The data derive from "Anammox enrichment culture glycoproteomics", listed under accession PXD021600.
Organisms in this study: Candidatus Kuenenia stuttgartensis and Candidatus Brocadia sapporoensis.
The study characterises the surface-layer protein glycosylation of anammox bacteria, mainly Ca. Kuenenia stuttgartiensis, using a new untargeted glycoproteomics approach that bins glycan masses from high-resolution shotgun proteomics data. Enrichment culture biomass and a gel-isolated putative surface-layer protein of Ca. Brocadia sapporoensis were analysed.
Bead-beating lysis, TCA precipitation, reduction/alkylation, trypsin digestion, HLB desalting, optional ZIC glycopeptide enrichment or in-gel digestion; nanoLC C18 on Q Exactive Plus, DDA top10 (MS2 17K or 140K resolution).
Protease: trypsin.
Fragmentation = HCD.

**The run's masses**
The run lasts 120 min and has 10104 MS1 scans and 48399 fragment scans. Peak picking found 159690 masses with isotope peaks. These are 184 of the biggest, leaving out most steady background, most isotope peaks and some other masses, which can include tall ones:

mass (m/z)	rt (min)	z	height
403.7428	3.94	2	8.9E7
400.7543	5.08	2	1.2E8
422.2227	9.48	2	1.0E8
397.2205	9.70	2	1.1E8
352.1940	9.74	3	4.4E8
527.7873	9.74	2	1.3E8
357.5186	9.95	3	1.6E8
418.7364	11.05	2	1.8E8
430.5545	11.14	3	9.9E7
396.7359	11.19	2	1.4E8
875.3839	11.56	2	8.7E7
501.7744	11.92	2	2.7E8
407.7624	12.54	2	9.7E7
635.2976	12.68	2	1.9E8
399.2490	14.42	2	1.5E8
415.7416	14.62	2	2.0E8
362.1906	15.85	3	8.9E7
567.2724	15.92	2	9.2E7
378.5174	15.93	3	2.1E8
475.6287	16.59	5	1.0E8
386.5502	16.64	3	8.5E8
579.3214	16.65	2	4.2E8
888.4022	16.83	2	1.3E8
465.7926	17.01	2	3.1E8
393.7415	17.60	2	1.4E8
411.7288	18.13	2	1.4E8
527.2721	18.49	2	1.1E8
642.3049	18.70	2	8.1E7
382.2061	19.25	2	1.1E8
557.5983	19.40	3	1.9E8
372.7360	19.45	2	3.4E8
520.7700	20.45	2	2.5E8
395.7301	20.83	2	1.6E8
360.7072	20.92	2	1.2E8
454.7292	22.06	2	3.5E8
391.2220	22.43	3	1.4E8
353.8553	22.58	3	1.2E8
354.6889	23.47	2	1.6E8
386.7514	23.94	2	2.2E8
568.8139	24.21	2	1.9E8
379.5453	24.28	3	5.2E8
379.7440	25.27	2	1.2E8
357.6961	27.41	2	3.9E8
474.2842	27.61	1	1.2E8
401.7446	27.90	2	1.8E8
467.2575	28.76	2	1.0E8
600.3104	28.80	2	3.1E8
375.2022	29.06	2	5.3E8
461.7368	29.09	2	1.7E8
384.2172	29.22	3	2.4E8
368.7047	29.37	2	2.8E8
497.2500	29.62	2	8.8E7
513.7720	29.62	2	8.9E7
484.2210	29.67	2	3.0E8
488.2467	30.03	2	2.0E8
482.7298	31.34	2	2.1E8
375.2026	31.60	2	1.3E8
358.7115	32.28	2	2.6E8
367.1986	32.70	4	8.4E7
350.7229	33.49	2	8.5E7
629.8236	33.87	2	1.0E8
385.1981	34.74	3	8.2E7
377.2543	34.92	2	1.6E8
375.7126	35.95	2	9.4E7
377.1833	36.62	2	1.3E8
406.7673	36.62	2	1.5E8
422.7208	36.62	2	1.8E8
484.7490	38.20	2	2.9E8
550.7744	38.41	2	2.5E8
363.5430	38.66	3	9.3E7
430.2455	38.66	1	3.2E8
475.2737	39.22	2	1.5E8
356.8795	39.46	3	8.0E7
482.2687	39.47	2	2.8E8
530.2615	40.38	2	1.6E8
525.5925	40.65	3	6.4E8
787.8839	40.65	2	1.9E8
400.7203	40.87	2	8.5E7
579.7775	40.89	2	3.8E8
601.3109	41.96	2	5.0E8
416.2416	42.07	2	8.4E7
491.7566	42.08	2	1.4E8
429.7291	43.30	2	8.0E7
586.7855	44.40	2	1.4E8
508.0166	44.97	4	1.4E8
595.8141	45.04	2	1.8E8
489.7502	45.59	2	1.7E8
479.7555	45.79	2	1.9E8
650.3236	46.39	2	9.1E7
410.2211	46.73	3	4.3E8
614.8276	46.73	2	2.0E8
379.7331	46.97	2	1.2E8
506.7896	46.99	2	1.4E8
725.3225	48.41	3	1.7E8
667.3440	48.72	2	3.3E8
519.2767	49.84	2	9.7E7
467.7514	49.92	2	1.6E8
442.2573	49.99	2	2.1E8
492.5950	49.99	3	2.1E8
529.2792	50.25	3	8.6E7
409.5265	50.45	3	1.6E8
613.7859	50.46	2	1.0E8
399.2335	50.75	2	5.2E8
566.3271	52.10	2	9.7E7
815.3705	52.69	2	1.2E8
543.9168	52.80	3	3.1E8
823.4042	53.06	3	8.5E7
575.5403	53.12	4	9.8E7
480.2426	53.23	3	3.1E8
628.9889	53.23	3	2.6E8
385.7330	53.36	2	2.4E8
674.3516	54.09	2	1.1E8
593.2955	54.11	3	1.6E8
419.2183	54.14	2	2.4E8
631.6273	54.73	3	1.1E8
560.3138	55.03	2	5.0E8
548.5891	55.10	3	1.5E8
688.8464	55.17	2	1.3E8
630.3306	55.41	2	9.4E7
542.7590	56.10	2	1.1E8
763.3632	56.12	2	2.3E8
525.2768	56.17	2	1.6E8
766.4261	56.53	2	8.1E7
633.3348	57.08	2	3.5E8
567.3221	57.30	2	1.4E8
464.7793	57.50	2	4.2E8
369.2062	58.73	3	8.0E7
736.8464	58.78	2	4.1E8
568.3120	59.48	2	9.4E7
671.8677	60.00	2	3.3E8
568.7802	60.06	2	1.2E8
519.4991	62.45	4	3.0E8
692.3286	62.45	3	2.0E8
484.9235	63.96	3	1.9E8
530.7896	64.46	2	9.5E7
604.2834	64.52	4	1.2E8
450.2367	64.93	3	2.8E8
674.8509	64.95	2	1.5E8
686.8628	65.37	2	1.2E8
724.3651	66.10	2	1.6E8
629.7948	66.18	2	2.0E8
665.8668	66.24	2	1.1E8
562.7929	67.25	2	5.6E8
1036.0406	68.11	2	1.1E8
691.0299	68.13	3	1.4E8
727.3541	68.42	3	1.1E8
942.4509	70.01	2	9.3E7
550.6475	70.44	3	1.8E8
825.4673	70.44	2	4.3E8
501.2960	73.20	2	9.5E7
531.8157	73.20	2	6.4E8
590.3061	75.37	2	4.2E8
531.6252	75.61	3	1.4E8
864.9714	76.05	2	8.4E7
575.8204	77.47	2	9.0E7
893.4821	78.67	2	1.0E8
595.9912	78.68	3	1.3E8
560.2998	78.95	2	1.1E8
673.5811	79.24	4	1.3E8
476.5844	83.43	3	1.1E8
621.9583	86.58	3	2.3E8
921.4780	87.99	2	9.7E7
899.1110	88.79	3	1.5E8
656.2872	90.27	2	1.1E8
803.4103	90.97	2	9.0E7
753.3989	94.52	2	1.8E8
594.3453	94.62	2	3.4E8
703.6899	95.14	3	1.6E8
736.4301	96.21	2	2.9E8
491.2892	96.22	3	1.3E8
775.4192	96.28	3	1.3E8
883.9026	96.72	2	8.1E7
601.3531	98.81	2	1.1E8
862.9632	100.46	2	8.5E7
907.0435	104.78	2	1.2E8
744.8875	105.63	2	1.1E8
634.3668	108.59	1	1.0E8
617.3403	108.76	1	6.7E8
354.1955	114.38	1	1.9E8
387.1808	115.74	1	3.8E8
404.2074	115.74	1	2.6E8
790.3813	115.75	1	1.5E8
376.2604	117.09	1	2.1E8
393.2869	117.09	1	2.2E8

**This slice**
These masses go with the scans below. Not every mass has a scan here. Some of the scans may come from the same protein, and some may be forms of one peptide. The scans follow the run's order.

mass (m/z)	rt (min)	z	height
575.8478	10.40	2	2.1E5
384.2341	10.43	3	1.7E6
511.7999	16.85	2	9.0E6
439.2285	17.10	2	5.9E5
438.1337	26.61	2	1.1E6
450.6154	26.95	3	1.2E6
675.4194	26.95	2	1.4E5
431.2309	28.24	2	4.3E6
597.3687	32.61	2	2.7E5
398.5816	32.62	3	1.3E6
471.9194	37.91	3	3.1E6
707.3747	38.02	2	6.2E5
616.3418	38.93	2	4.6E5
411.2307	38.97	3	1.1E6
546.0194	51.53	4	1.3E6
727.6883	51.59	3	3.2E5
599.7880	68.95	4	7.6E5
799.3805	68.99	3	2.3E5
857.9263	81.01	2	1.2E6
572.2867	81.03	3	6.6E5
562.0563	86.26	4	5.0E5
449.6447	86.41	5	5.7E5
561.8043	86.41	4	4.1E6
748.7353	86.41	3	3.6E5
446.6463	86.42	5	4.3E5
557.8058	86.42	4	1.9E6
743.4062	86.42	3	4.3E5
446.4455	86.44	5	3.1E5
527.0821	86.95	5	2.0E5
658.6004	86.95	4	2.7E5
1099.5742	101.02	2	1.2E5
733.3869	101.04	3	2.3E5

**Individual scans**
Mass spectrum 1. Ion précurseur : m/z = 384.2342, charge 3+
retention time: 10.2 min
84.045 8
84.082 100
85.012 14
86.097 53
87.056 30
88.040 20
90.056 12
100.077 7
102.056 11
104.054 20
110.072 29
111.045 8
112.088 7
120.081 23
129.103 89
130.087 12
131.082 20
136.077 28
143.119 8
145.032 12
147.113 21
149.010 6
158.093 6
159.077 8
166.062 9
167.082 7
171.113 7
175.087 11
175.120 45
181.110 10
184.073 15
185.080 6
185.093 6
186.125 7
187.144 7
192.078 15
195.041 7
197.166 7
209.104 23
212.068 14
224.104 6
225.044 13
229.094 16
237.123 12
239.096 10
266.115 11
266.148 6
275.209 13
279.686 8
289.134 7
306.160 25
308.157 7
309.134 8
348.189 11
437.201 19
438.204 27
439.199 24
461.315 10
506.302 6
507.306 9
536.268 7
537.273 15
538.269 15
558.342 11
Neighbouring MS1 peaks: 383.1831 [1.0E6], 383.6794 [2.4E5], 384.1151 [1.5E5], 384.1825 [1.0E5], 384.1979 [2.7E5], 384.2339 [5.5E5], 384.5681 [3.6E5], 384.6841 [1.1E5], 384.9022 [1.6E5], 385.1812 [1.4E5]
Candidate: KITYSPSVKK (90%)
Matched peaks:
84.082: K-NH3 immonium
129.103: y1-H2O
86.097: L/I immonium
136.077: Y immonium
147.113: y1
275.209: y2
130.087: y1-NH3
461.315: y4
279.686: y5 2+
506.302: b4

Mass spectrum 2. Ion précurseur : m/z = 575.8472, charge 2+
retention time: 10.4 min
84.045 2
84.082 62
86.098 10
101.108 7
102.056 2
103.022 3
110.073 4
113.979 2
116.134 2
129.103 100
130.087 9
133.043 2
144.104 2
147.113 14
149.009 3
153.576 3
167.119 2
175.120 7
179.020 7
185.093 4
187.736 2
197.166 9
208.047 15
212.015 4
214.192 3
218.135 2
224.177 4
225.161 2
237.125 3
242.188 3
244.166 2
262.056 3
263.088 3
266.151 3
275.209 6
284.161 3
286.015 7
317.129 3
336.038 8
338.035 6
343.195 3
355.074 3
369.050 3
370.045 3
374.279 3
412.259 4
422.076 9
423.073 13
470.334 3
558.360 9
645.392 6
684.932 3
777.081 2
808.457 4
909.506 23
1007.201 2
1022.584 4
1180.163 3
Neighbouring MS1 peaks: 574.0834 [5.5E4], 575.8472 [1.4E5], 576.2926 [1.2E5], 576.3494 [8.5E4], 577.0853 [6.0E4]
Candidate: KITYSPSVKK (99%)
Matched peaks:
129.103: y1-H2O
84.082: K-NH3 immonium
909.506: y8
147.113: y1
86.098: L/I immonium
130.087: y1-NH3
558.360: y5
101.108: a1
275.209: y2
645.392: y6
808.457: y7
224.177: b2-H2O
1022.584: y9
412.259: int(PSVK)
374.279: y3
266.151: int(PSV-H2O)
242.188: b2
284.161: int(PSV)
214.192: a2
225.161: b2-NH3

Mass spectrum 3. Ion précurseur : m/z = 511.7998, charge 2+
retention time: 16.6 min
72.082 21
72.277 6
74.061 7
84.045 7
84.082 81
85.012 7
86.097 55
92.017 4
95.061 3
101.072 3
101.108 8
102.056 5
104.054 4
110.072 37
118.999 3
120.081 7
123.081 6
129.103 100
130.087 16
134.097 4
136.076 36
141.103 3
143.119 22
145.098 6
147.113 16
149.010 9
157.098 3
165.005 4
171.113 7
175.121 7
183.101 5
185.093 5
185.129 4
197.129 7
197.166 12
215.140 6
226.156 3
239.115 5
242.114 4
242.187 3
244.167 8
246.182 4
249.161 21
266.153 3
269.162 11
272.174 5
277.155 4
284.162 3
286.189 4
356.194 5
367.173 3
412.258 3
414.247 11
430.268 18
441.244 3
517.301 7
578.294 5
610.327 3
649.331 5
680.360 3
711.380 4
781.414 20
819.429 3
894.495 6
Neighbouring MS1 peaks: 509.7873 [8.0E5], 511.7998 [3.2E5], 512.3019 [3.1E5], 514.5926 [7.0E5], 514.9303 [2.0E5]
Compared with scan 2, this peptide measures about 128.09 Da lighter. The peaks in common include scan 2's b2 and y1. Shifted by that mass: that scan's y3 to 246.182 (y2 here), y5 to 430.268 (y4 here), y6 to 517.301 (y5 here), y7 to 680.360 (y6 here), y8 to 781.414 (y7 here).
Candidate: KITYSPSVK (99%)
Matched peaks:
129.103: y1-H2O
84.082: K-NH3 immonium
86.097: L/I immonium
136.076: Y immonium
72.082: V immonium
781.414: y7
430.268: y4
147.113: y1
130.087: y1-NH3
101.108: a1
74.061: T immonium
517.301: y5
894.495: y8
246.182: y2
266.153: int(PSV-H2O)
242.187: b2
680.360: y6
284.162: int(PSV)
412.258: y4-H2O

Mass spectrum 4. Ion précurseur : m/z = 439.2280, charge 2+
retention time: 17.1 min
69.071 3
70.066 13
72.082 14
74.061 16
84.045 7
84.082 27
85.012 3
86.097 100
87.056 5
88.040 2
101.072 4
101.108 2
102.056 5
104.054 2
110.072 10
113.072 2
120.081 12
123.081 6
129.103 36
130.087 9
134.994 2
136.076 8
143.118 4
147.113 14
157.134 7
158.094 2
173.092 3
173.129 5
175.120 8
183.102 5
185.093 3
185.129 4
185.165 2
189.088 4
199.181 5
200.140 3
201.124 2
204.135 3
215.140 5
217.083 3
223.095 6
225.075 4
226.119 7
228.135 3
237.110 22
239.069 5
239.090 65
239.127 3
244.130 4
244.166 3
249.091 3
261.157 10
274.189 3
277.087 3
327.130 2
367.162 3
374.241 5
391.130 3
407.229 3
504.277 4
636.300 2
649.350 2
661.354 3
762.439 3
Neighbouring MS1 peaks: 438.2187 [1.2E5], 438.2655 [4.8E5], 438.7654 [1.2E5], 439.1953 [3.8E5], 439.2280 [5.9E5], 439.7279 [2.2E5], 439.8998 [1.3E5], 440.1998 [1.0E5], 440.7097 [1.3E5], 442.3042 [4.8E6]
Candidate: M(+15.99)ENILNK (98%)
Matched peaks:
86.097: L/I immonium
129.103: y1-H2O
84.082: K-NH3 immonium
147.113: y1
261.157: y2
130.087: y1-NH3
84.045: E-H2O immonium
374.241: y3
102.056: E immonium
87.056: N immonium
244.130: y2-NH3
407.229: parent-CH4SO 2+
244.166: y4 2+
249.091: a2
277.087: b2
391.130: b3
104.054: M immonium
101.108: K immonium
327.130: b3-CH4SO

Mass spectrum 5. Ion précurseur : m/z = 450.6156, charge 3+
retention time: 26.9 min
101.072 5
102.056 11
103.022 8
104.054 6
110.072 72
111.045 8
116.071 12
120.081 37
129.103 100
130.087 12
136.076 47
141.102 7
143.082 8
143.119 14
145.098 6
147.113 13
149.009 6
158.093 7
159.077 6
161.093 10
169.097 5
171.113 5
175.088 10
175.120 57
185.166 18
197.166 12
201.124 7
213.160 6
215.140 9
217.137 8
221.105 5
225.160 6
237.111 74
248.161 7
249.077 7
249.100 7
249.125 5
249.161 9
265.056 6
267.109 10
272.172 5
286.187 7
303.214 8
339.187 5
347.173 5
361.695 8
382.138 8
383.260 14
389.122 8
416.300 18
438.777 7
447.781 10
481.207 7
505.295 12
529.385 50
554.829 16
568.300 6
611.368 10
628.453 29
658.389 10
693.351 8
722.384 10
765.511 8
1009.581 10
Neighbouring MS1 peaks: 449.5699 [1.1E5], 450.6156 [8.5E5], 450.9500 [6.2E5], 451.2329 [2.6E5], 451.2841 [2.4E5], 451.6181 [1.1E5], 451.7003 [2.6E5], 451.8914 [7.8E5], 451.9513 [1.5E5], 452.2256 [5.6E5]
Candidate: KLVDEHVLIKR (99%)
Matched peaks:
110.072: H immonium
175.120: y1
529.385: y4
628.453: y5
416.300: y3
554.829: y9 2+
383.260: y6 2+
505.295: y8 2+
102.056: E immonium
447.781: y7 2+
1009.581: y8
611.368: y10 2+
722.384: b6
303.214: y2
765.511: y6
382.138: int(DEH)
361.695: b6 2+
158.093: y1-NH3
481.207: int(VDEH)
286.187: y2-NH3
438.777: y7-H2O 2+
568.300: b5-NH3
225.160: b2-NH3

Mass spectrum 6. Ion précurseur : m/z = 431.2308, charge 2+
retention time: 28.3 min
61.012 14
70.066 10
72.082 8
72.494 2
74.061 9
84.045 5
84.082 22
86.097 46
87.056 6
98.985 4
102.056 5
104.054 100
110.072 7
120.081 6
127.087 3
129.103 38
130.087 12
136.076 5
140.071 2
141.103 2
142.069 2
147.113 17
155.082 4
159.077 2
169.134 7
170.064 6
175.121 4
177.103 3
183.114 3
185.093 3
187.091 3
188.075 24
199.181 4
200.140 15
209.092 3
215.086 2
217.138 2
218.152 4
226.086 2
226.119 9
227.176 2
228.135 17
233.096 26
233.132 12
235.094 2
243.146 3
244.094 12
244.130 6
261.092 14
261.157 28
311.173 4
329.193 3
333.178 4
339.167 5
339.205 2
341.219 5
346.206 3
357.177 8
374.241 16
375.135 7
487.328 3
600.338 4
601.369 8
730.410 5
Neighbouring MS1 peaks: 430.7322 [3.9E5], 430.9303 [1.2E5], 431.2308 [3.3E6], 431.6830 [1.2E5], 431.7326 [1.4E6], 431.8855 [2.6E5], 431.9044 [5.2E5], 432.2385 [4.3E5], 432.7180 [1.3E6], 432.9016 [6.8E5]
Relative to scan 4, the neutral mass is about 15.99 Da lighter. The peaks in common include that scan's y1, y2 and y3. Shifted by that mass: scan 4's b2 to 261.092, b3 to 375.135.
Candidate: MENILNK (99%)
Matched peaks:
104.054: M immonium
86.097: L/I immonium
129.103: y1-H2O
261.157: y2
233.096: a2
84.082: K-NH3 immonium
228.135: int(NI)
147.113: y1
374.241: y3
200.140: int(NI-CO)
261.092: b2
130.087: y1-NH3
244.094: int(EN)
357.177: int(ENI)
601.369: y5
375.135: b3
244.130: y2-NH3
87.056: N immonium
341.219: int(NIL)
102.056: E immonium
730.410: y6
339.167: int(ENI-H2O)
84.045: E-H2O immonium
199.181: int(IL-CO)
487.328: y4
243.146: y2-H2O
227.176: int(IL)

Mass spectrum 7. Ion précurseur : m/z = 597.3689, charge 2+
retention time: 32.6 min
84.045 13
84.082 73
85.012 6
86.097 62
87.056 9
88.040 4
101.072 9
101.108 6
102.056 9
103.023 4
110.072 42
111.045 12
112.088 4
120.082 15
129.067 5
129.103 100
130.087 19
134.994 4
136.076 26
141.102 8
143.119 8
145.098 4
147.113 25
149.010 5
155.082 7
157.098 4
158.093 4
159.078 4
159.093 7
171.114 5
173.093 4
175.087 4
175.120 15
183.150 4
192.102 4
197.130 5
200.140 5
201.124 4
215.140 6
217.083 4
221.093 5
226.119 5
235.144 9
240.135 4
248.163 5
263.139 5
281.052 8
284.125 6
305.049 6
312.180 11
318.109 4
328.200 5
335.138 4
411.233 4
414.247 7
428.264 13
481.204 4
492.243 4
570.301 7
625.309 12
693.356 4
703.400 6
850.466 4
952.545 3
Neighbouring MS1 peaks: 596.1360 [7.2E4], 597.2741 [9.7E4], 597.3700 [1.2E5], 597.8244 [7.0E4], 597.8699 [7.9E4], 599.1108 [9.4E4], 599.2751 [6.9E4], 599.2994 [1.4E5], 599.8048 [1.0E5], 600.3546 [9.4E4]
Candidate: KLVDEHVLIK (90%)
Matched peaks:
129.103: y1-H2O
84.082: K-NH3 immonium
86.097: L/I immonium
110.072: H immonium
147.113: y1
130.087: y1-NH3
84.045: E-H2O immonium
102.056: E immonium
101.108: a1
88.040: D immonium
411.233: b7 2+
481.204: int(VDEH)
952.545: y8

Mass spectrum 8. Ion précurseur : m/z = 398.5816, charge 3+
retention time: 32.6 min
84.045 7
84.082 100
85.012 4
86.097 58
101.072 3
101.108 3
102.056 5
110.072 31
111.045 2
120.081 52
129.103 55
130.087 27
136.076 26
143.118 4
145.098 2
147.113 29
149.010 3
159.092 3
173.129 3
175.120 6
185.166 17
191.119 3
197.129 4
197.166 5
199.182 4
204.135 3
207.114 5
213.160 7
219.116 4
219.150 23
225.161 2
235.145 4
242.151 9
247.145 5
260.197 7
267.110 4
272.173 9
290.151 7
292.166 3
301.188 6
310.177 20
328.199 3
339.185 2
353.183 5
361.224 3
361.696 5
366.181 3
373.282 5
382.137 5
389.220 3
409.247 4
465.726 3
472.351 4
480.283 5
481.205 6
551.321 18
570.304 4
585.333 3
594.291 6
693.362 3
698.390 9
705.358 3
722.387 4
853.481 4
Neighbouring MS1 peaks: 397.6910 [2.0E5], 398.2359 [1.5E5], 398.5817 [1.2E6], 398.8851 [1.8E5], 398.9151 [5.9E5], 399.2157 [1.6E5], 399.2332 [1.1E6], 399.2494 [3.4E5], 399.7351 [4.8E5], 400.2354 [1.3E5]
Compared with scan 5, the neutral mass is about 156.10 Da lighter. Shared peaks include scan 5's b6 and b6 2+. Shifted by that mass: scan 5's y2 to 147.113 (y1 here), y3 to 260.197 (y2 here), y4 to 373.282 (y3 here), y5 to 472.351 (y4 here), y8 to 853.481 (y7 here).
Candidate: KLVDEHVLIK (99%)
Matched peaks:
84.082: K-NH3 immonium
86.097: L/I immonium
129.103: y1-H2O
110.072: H immonium
147.113: y1
130.087: y1-NH3
260.197: y2
84.045: E-H2O immonium
481.205: int(VDEH)
353.183: b6-NH3 2+
361.696: b6 2+
373.282: y3
102.056: E immonium
382.137: int(DEH)
853.481: y7
472.351: y4
722.387: b6
101.108: a1
705.358: b6-NH3
366.181: int(EHV)
225.161: b2-NH3
Probable second peptide in the scan: VFAAVYK, 2+, precursor 399.23. Ions: b2 247.145, y2 310.177, b4 389.220, y3 409.247, y4 480.283, y5 551.321, y6 698.390

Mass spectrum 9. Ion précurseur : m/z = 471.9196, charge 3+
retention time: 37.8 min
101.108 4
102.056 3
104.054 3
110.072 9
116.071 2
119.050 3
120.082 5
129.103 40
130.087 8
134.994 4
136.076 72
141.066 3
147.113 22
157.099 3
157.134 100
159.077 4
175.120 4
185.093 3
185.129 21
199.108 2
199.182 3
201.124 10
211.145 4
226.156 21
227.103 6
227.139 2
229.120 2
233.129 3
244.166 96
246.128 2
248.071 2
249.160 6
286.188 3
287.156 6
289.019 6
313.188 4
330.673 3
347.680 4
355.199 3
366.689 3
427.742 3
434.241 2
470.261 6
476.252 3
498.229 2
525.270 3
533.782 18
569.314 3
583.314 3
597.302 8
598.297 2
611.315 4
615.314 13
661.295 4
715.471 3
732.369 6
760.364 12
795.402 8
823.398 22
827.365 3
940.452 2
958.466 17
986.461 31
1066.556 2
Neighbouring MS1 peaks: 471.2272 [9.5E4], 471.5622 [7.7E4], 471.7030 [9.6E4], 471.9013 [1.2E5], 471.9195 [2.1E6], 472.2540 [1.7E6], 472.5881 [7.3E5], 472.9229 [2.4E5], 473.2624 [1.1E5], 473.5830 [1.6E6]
Candidate: AIYPDREVPEPK (99%)
Matched peaks:
157.134: a2
244.166: y2
136.076: Y immonium
129.103: y1-H2O
147.113: y1
185.129: b2
226.156: y2-H2O
533.782: y9 2+
615.314: y10 2+
201.124: int(EV-CO)
597.302: int(PDREV)
130.087: y1-NH3
470.261: y4
227.103: int(PE)
101.108: K immonium
102.056: E immonium
355.199: y3-H2O
525.270: y9-NH3 2+
476.252: y8-H2O 2+
427.742: y7 2+
1066.556: y9
227.139: y2-NH3
199.108: int(PE-CO)
229.120: int(EV)

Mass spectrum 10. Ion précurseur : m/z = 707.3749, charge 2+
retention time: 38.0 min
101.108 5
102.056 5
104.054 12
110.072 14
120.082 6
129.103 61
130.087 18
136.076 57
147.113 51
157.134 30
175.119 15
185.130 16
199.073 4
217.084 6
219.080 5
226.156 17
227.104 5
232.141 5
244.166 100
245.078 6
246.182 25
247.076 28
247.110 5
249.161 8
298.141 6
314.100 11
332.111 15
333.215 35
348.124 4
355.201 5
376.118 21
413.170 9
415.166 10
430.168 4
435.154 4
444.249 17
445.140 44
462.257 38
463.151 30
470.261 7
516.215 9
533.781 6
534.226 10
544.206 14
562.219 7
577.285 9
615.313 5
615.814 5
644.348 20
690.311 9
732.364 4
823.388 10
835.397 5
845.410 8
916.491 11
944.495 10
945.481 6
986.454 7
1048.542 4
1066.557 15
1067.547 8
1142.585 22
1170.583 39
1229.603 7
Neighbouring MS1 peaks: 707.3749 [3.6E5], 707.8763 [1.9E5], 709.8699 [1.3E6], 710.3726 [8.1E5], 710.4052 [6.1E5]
The same neutral mass as scan 9, at another charge and at about the same time. The peaks in common include that scan's b2, y1, y2, y4, y9, y9 2+ and y10 2+.
Candidate: AIYPDREVPEPK (99%)
Matched peaks:
244.166: y2
129.103: y1-H2O
136.076: Y immonium
147.113: y1
1170.583: b10
157.134: a2
1142.585: a10
130.087: y1-NH3
226.156: y2-H2O
185.130: b2
1066.557: y9
916.491: a8
944.495: b8
577.285: b10-NH3 2+
845.410: b7
470.261: y4
533.781: y9 2+
355.201: y3-H2O
102.056: E immonium
101.108: K immonium
615.814: y10 2+ 13C
615.313: y10 2+
1048.542: y9-H2O

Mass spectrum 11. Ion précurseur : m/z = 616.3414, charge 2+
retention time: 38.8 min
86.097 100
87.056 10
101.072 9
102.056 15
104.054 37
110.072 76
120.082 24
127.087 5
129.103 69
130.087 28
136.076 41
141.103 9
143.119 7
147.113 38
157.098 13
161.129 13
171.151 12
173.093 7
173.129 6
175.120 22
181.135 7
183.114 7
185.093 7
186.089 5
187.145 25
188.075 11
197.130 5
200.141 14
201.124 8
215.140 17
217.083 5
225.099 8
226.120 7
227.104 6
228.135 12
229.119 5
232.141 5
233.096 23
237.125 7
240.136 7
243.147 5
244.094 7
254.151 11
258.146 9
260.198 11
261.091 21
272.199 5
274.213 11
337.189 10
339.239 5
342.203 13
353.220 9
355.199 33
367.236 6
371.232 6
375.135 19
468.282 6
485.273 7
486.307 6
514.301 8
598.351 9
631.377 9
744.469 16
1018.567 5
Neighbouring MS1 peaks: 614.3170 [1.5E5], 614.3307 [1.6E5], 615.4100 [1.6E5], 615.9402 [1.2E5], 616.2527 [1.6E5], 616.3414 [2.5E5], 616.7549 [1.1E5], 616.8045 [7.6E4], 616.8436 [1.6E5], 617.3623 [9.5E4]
Compared with scan 6, the neutral mass is about 370.22 Da heavier. Shared peaks include scan 6's b2, b3 and y1. Moved by the same mass: scan 6's y2 to 631.377 (y5 here), y3 to 744.469 (y6 here).
Candidate: MENILNKEIK (99%)
Matched peaks:
86.097: L/I immonium
129.103: y1-H2O
147.113: y1
104.054: M immonium
130.087: y1-NH3
233.096: a2
261.091: b2
375.135: b3
744.469: y6
102.056: E immonium
260.198: y2
87.056: N immonium
631.377: y5
485.273: int(LNKE)
371.232: y3-H2O

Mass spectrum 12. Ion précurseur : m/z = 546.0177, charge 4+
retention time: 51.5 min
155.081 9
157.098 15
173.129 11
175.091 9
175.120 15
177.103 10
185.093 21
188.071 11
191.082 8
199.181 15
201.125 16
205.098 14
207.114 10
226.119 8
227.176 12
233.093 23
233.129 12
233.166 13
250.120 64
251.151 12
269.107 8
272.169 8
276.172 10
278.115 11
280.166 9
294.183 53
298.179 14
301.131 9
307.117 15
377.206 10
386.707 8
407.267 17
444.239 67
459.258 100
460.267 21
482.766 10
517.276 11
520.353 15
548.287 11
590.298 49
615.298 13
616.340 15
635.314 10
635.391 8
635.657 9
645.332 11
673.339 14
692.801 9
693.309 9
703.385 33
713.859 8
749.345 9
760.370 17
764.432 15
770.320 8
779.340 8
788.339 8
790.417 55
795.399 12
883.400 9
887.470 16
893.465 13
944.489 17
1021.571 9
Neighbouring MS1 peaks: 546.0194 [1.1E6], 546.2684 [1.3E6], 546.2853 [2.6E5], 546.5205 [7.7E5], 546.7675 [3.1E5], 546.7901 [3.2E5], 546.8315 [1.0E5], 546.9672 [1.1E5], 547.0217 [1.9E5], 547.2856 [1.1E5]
Candidate: NYADKYHHMKEEDILFK (99%)
Matched peaks:
250.120: a2
294.183: y2
407.267: y3
764.432: y6
520.353: y4
893.465: y7
795.399: y12 2+
278.115: b2
645.332: y10 2+
635.314: y15 3+
276.172: y2-H2O
1021.571: y8
713.859: y11 2+

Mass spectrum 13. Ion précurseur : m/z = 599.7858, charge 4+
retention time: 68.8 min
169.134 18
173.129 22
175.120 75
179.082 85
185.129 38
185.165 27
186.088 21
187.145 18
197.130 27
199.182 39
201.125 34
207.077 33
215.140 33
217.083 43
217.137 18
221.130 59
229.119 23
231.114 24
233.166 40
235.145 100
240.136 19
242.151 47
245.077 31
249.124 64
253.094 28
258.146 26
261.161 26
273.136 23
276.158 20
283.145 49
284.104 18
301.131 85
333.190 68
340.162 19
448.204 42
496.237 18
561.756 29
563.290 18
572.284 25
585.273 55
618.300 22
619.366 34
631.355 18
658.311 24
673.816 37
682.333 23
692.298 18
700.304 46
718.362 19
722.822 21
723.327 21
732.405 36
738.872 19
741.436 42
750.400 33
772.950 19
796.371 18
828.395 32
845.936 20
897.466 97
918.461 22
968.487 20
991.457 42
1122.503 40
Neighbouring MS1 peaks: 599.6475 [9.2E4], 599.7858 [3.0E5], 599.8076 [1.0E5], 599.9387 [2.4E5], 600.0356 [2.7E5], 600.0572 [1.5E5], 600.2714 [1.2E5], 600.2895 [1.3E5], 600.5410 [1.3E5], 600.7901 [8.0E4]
Candidate: YVDENAEVIQIMYKDHDTGR (99%)
Matched peaks:
235.145: a2
175.120: y1
333.190: y3
585.273: y5
700.304: y6
991.457: y8
1122.503: y9
673.816: y11-NH3 2+
828.395: y7
561.756: y9 2+
682.333: y11 2+
618.300: y10 2+
738.872: y12 2+
496.237: y8 2+
692.298: b6

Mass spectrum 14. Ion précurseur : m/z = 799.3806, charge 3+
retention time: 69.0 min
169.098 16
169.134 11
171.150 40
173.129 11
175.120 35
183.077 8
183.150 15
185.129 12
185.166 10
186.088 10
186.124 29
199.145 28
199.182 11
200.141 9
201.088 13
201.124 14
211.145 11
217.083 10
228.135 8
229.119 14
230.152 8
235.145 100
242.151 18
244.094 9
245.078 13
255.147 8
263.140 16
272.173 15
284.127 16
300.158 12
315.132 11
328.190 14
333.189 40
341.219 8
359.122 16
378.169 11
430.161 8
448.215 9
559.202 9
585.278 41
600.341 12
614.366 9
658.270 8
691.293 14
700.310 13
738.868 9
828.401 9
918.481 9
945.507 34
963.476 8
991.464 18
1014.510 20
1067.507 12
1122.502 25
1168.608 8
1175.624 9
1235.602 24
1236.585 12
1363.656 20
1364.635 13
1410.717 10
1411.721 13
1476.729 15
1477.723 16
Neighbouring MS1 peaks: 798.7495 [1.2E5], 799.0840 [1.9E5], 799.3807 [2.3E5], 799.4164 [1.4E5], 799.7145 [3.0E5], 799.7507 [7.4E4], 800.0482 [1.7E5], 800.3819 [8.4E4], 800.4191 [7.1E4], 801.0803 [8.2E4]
The same neutral mass as scan 13, at another charge and at about the same time. Shared peaks include that scan's y1, y3, y5, y6, y7, y8, y9 and y12 2+.
Candidate: YVDENAEVIQIMYKDHDTGR (99%)
Matched peaks:
235.145: a2
585.278: y5
333.189: y3
175.120: y1
1122.502: y9
1235.602: y10
1363.656: y11
991.464: y8
359.122: int(DEN)
263.140: b2
1477.723: y12 13C
1476.729: y12
700.310: y6
1067.507: y18 2+
300.158: int(AEV)
378.169: b3
315.132: int(ENA)
828.401: y7
448.215: y4
738.868: y12 2+
430.161: int(DENA)
341.219: int(VIQ)

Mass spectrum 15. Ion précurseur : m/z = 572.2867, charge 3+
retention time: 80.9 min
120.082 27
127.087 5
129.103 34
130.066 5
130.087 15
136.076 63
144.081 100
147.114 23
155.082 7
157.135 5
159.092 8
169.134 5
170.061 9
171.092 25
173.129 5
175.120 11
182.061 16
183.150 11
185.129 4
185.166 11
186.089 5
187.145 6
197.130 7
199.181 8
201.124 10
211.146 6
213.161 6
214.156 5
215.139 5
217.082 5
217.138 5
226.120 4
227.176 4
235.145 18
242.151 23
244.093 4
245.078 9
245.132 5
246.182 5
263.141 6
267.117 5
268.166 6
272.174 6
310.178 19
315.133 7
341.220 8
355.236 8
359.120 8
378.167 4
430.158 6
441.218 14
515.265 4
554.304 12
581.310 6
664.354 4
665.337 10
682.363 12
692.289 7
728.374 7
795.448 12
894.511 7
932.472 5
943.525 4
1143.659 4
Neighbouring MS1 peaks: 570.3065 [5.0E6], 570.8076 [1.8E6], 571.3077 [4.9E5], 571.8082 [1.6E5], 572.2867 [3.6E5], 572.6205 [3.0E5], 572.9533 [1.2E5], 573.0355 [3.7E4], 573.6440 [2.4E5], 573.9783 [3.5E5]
Relative to scan 13, this peptide measures about 681.28 Da lighter. The peaks in common include that scan's b6. Shifted by that mass: scan 13's y8 to 310.178 (y2 here), y9 to 441.218 (y3 here).
Candidate: YVDENAEVIQIMYK (99%)
Matched peaks:
136.076: Y immonium
129.103: y1-H2O
147.114: y1
310.178: y2
235.145: a2
130.087: y1-NH3
441.218: y3
554.304: y4
795.448: y6
682.363: y5
665.337: y5-NH3
359.120: int(DEN)
341.220: int(VIQ)
355.236: int(IQI)
315.133: int(ENA)
692.289: b6
894.511: y7
430.158: int(DENA)
263.141: b2
245.132: b2-H2O
378.167: b3

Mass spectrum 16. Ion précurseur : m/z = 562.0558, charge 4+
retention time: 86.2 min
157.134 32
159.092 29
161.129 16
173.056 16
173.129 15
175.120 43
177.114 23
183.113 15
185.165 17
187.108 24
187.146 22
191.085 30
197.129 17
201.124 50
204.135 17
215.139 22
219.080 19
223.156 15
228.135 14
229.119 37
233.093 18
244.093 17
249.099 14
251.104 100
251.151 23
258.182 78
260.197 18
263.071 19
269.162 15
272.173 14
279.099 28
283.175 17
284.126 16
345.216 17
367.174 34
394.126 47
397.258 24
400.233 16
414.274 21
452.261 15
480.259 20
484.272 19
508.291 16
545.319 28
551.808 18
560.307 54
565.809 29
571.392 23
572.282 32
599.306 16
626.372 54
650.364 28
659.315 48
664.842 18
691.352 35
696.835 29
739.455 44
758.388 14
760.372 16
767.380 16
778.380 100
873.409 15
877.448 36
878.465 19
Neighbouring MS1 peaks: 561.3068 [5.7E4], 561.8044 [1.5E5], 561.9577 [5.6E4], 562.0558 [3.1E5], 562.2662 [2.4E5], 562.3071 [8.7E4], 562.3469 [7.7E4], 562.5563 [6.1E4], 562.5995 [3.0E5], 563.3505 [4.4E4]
Candidate: AAIKEHLFGYM(+15.99)DLLTQHIK at M+1 (90%)
Matched peaks:
626.372: y5
739.455: y6
565.809: b10 2+
696.835: b12 2+
650.364: b6
397.258: y3
484.272: b9 2+
260.197: y2
508.291: y4-NH3

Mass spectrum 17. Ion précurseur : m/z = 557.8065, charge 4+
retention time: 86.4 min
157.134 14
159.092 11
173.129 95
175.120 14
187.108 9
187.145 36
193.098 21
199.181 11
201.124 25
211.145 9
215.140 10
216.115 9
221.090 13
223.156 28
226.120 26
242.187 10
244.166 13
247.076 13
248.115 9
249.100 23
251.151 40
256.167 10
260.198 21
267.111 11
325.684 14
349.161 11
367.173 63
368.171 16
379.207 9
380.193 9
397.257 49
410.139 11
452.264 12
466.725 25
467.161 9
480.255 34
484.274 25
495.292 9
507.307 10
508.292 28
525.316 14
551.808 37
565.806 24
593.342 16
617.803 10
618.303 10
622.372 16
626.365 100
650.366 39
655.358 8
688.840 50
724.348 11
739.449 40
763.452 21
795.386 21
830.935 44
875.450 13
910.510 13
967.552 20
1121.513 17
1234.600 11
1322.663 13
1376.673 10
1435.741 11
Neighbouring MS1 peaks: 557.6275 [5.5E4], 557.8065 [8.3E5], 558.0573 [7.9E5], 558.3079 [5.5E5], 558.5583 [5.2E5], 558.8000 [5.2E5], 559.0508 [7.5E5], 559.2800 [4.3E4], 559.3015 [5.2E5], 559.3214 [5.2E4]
Candidate: AAIKEHLFGYMDLLTQHIK (99%)
Matched peaks:
626.365: y5
367.173: int(TQH)
688.840: b12 2+
397.257: y3
739.449: y6
650.366: b6
508.292: y4-NH3
484.274: b9 2+
565.806: b10 2+
260.198: y2
763.452: b7
622.372: a6
325.684: b6 2+
525.316: y4
910.510: b8
349.161: int(TQH-H2O)
410.139: int(YMD)
242.187: y2-H2O
1376.673: b12
256.167: b3
507.307: y4-H2O
495.292: b5-H2O
380.193: int(EHL)
467.161: int(GYMD)

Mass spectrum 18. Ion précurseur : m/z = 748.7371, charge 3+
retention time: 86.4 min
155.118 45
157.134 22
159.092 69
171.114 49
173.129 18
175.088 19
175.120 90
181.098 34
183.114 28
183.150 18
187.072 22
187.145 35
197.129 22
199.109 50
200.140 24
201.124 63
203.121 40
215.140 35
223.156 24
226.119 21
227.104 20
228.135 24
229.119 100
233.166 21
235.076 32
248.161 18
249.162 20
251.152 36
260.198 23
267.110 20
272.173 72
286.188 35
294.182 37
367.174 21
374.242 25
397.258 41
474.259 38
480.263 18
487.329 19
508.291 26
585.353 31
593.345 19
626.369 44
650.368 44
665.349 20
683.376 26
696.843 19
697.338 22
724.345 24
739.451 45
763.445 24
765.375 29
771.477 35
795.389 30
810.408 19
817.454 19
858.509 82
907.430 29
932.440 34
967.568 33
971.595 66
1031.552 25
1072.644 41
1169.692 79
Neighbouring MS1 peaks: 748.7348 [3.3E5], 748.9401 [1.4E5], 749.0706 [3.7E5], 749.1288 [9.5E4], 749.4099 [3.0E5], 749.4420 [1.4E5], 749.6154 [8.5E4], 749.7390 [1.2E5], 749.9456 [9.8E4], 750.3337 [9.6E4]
Compared with scan 17, the neutral mass is about 15.99 Da heavier. Recurring here: that scan's b6, b7, y2, y3, y5 and y6. Moved by the same mass, divided by the ion's charge: scan 17's b12 2+ to 696.843.
Candidate: AAIKEHLFGYM(+15.99)DLLTQHIK (90%)
Matched peaks:
739.451: y6
650.368: b6
626.369: y5
397.258: y3
967.568: y8
508.291: y4-NH3
763.445: b7
260.198: y2
696.843: b12 2+
Probable second peptide in the scan: IDVPTLSGNIIQVK, 2+, precursor 748.94. Ions: b2 229.119, y3 374.242, y4 487.329, y7 771.477, y8 858.509, y9 971.595, y10 1072.644, y11 1169.692

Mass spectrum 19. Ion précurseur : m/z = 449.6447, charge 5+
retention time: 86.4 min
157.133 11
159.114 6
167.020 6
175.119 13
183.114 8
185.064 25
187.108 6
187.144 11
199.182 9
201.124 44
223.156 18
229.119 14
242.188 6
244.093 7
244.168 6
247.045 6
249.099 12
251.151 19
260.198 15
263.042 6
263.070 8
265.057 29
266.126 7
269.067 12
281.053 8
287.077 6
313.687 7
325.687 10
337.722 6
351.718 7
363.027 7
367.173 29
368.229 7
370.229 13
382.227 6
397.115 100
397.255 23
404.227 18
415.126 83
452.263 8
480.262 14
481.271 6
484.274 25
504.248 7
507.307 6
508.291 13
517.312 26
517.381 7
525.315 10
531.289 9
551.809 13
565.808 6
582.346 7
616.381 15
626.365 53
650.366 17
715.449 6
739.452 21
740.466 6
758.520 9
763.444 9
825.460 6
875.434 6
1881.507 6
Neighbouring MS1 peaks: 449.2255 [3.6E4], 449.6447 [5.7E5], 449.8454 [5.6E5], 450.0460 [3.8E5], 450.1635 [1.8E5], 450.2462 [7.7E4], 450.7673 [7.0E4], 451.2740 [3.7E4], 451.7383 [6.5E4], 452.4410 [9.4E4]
The same neutral mass as scan 18, at another charge and at about the same time. Recurring here: scan 18's b6, b7, y2, y3, y5 and y6.
Candidate: AAIKEHLFGYM(+15.99)DLLTQHIK (99%)
Matched peaks:
626.365: y5
367.173: int(TQH)
484.274: b9 2+
397.255: y3
739.452: y6
650.366: b6
260.198: y2
480.262: int(LTQH)
508.291: y4-NH3
370.229: y6 2+
325.687: b6 2+
525.315: y4
763.444: b7
313.687: y5 2+
565.808: b10 2+
507.307: y4-H2O
382.227: b7 2+
242.188: y2-H2O

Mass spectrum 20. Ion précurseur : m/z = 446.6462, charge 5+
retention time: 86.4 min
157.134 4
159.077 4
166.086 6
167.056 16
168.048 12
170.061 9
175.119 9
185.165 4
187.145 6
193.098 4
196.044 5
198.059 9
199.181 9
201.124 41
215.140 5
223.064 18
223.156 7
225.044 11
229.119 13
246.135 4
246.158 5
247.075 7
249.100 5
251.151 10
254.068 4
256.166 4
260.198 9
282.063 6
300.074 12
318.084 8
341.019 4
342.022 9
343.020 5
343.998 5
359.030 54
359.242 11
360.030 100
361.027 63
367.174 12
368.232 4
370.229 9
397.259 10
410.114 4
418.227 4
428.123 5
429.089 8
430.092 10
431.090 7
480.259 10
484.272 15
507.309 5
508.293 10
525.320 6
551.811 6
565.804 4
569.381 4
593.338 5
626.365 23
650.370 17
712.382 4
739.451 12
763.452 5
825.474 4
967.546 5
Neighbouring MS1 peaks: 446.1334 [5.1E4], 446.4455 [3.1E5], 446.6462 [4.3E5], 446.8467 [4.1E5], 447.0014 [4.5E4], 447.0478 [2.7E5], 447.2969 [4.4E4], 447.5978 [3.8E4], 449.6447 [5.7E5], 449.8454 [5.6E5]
Candidate: AAIKEHLFGYMDLLTQHIK at M+1 (99%)
Matched peaks:
626.365: y5
650.370: b6
484.272: b9 2+
739.451: y6
397.259: y3
508.293: y4-NH3
260.198: y2
370.229: y6 2+
525.320: y4
967.546: b9
507.309: y4-H2O
763.452: b7
256.166: b3
565.804: b10 2+

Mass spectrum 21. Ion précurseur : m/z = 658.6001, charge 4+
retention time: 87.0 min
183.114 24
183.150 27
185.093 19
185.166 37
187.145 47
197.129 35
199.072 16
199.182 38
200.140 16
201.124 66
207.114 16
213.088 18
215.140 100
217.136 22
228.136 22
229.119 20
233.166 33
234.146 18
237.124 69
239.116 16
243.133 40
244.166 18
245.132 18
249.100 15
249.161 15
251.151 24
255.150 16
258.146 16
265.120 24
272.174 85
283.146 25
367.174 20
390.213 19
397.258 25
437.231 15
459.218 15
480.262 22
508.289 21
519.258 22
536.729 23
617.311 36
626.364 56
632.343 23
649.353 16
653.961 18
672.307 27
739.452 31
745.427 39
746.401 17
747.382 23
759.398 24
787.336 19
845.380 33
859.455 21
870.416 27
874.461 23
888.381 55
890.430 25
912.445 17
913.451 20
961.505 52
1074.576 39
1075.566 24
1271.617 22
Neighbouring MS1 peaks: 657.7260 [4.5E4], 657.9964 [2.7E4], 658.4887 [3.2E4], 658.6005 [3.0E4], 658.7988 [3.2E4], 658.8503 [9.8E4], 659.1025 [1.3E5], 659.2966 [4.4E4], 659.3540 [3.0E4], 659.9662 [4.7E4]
Compared with scan 18, the neutral mass is about 387.18 Da heavier. Recurring here: that scan's y3, y5 and y6. Shifted by that mass, divided by the ion's charge: that scan's b12 2+ to 890.430 (b16 2+ here).
Candidate: SGDKAAIKEHLFGYM(+15.99)DLLTQHIK (90%)
Matched peaks:
626.364: y5
739.452: y6
890.430: b16 2+
397.258: y3
759.398: b14 2+
508.289: y4-NH3
649.353: b12 2+
459.218: b5

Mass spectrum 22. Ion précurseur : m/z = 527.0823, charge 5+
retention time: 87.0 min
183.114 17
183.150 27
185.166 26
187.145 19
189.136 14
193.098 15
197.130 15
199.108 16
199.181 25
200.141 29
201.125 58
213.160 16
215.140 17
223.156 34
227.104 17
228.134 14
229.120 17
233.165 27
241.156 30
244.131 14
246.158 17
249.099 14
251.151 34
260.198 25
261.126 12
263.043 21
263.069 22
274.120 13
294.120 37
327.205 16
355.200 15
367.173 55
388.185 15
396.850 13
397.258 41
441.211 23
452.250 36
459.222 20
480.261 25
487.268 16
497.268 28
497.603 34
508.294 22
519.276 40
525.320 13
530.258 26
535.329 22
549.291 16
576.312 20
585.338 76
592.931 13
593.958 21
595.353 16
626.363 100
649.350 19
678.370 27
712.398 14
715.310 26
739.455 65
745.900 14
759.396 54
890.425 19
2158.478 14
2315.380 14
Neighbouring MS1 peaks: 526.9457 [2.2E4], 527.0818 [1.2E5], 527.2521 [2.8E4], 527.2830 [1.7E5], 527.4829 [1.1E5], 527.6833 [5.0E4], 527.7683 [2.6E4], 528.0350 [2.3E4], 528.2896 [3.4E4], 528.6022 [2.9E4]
The same neutral mass as scan 21, in a different charge state and at about the same time. The peaks in common include that scan's b5, b12 2+, b14 2+, b16 2+, y3, y5 and y6.
Candidate: SGDKAAIKEHLFGYM(+15.99)DLLTQHIK (99%)
Matched peaks:
626.363: y5
739.455: y6
367.173: int(TQH)
759.396: b14 2+
397.258: y3
519.276: b10 2+
452.250: b13 3+
530.258: b6
260.198: y2
480.261: int(LTQH)
441.211: b5-H2O
508.294: y4-NH3
593.958: b16 3+
459.222: b5
649.350: b12 2+
890.425: b16 2+
549.291: y9-NH3 2+
388.185: b4
525.320: y4

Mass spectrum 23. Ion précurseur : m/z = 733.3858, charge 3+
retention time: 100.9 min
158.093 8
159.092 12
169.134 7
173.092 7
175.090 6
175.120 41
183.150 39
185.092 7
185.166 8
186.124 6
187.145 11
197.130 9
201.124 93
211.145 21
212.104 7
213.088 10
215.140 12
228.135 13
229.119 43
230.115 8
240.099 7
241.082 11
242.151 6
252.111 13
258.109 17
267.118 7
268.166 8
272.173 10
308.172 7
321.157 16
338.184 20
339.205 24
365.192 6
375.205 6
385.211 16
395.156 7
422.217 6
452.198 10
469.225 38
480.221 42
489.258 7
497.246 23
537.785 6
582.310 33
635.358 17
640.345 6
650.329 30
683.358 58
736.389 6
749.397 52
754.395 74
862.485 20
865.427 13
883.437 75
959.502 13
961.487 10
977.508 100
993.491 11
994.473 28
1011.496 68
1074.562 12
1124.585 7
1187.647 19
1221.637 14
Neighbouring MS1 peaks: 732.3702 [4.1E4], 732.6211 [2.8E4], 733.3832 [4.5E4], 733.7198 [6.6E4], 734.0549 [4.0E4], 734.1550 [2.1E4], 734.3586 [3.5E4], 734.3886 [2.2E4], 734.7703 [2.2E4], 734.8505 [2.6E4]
Candidate: DIVGIHNLDPLQEATLMYR (99%)
Matched peaks:
977.508: b9
201.124: a2
883.437: y7
754.395: y6
1011.496: y8
683.358: y5
749.397: b7
229.119: b2
480.221: int(HNLD)
175.120: y1
183.150: int(PL-CO)
469.225: y3
582.310: y4
994.473: y8-NH3
339.205: int(PLQ)
497.246: y8-H2O 2+
211.145: int(PL)
338.184: y2
862.485: b8
1187.647: b11
258.109: int(QE)
635.358: b6
321.157: y2-NH3
385.211: b4
1221.637: y10
252.111: int(HN)
865.427: y7-H2O
959.502: b9-H2O
228.135: int(NL)
215.140: int(TL)
1074.562: b10
993.491: y8-H2O
187.145: int(TL-CO)
213.088: int(DP)
452.198: y3-NH3
197.130: int(TL-H2O)
230.115: int(QE-CO)
158.093: y1-NH3
1124.585: y9
489.258: b9 2+
185.092: int(DP-CO)
173.092: int(AT)
240.099: int(QE-H2O)
308.172: int(GIH)
422.217: int(GIHN)
736.389: y6-H2O
537.785: b10 2+
242.151: int(LQ)
375.205: b7 2+

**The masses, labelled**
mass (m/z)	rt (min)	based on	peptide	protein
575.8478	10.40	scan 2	KITYSPSVKK	Hemerythrin HHE cation binding domain protein (Q1Q7N9)
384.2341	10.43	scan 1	KITYSPSVKK	Hemerythrin HHE cation binding domain protein (Q1Q7N9)
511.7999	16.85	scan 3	KITYSPSVK	Hemerythrin HHE cation binding domain protein (Q1Q7N9)
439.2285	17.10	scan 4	M(+15.99)ENILNK	Hemerythrin HHE cation binding domain protein (Q1Q7N9)
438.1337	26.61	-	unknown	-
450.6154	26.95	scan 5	KLVDEHVLIKR	Hemerythrin HHE cation binding domain protein (Q1Q7N9)
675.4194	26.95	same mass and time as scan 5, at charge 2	KLVDEHVLIKR	Hemerythrin HHE cation binding domain protein (Q1Q7N9)
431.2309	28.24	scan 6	MENILNK	Hemerythrin HHE cation binding domain protein (Q1Q7N9)
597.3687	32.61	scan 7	KLVDEHVLIK	Hemerythrin HHE cation binding domain protein (Q1Q7N9)
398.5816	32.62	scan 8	KLVDEHVLIK	Hemerythrin HHE cation binding domain protein (Q1Q7N9)
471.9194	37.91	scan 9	AIYPDREVPEPK	Hemerythrin HHE cation binding domain protein (Q1Q7N9)
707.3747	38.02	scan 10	AIYPDREVPEPK	Hemerythrin HHE cation binding domain protein (Q1Q7N9)
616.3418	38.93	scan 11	MENILNKEIK	Hemerythrin HHE cation binding domain protein (Q1Q7N9)
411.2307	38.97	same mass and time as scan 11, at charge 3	MENILNKEIK	Hemerythrin HHE cation binding domain protein (Q1Q7N9)
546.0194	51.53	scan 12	NYADKYHHMKEEDILFK	Hemerythrin HHE cation binding domain protein (Q1Q7N9)
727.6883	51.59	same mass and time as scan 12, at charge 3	NYADKYHHMKEEDILFK	Hemerythrin HHE cation binding domain protein (Q1Q7N9)
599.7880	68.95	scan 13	YVDENAEVIQIMYKDHDTGR	Hemerythrin HHE cation binding domain protein (Q1Q7N9)
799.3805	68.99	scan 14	YVDENAEVIQIMYKDHDTGR	Hemerythrin HHE cation binding domain protein (Q1Q7N9)
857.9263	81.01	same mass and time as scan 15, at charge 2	YVDENAEVIQIMYK	Hemerythrin HHE cation binding domain protein (Q1Q7N9)
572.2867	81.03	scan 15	YVDENAEVIQIMYK	Hemerythrin HHE cation binding domain protein (Q1Q7N9)
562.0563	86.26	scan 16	AAIKEHLFGYM(+15.99)DLLTQHIK at M+1	Hemerythrin HHE cation binding domain protein (Q1Q7N9)
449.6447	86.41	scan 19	AAIKEHLFGYM(+15.99)DLLTQHIK	Hemerythrin HHE cation binding domain protein (Q1Q7N9)
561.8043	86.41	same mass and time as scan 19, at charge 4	AAIKEHLFGYM(+15.99)DLLTQHIK	Hemerythrin HHE cation binding domain protein (Q1Q7N9)
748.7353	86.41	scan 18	AAIKEHLFGYM(+15.99)DLLTQHIK	Hemerythrin HHE cation binding domain protein (Q1Q7N9)
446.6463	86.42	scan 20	AAIKEHLFGYMDLLTQHIK at M+1	Hemerythrin HHE cation binding domain protein (Q1Q7N9)
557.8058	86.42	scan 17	AAIKEHLFGYMDLLTQHIK	Hemerythrin HHE cation binding domain protein (Q1Q7N9)
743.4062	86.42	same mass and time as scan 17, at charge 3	AAIKEHLFGYMDLLTQHIK	Hemerythrin HHE cation binding domain protein (Q1Q7N9)
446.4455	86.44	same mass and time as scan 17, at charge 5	AAIKEHLFGYMDLLTQHIK	Hemerythrin HHE cation binding domain protein (Q1Q7N9)
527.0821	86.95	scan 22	SGDKAAIKEHLFGYM(+15.99)DLLTQHIK	Hemerythrin HHE cation binding domain protein (Q1Q7N9)
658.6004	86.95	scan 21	SGDKAAIKEHLFGYM(+15.99)DLLTQHIK	Hemerythrin HHE cation binding domain protein (Q1Q7N9)
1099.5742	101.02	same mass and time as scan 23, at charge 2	DIVGIHNLDPLQEATLMYR	Hemerythrin HHE cation binding domain protein (Q1Q7N9)
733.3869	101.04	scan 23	DIVGIHNLDPLQEATLMYR	Hemerythrin HHE cation binding domain protein (Q1Q7N9)

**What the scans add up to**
- Scans 1, 2, 3, 4, 5, 6, 7, 8, 9, 10, 11, 12, 13, 14, 15, 16, 17, 18, 19, 20, 21, 22 and 23: 13 peptides of Hemerythrin HHE cation binding domain protein (KsCSTR_40340, Q1Q7N9, Kuenenia stuttgartiensis). These scans cover residues 1-10, 42-60, 64-75, 86-105, 137-173 and 185-207 of its 265 residues.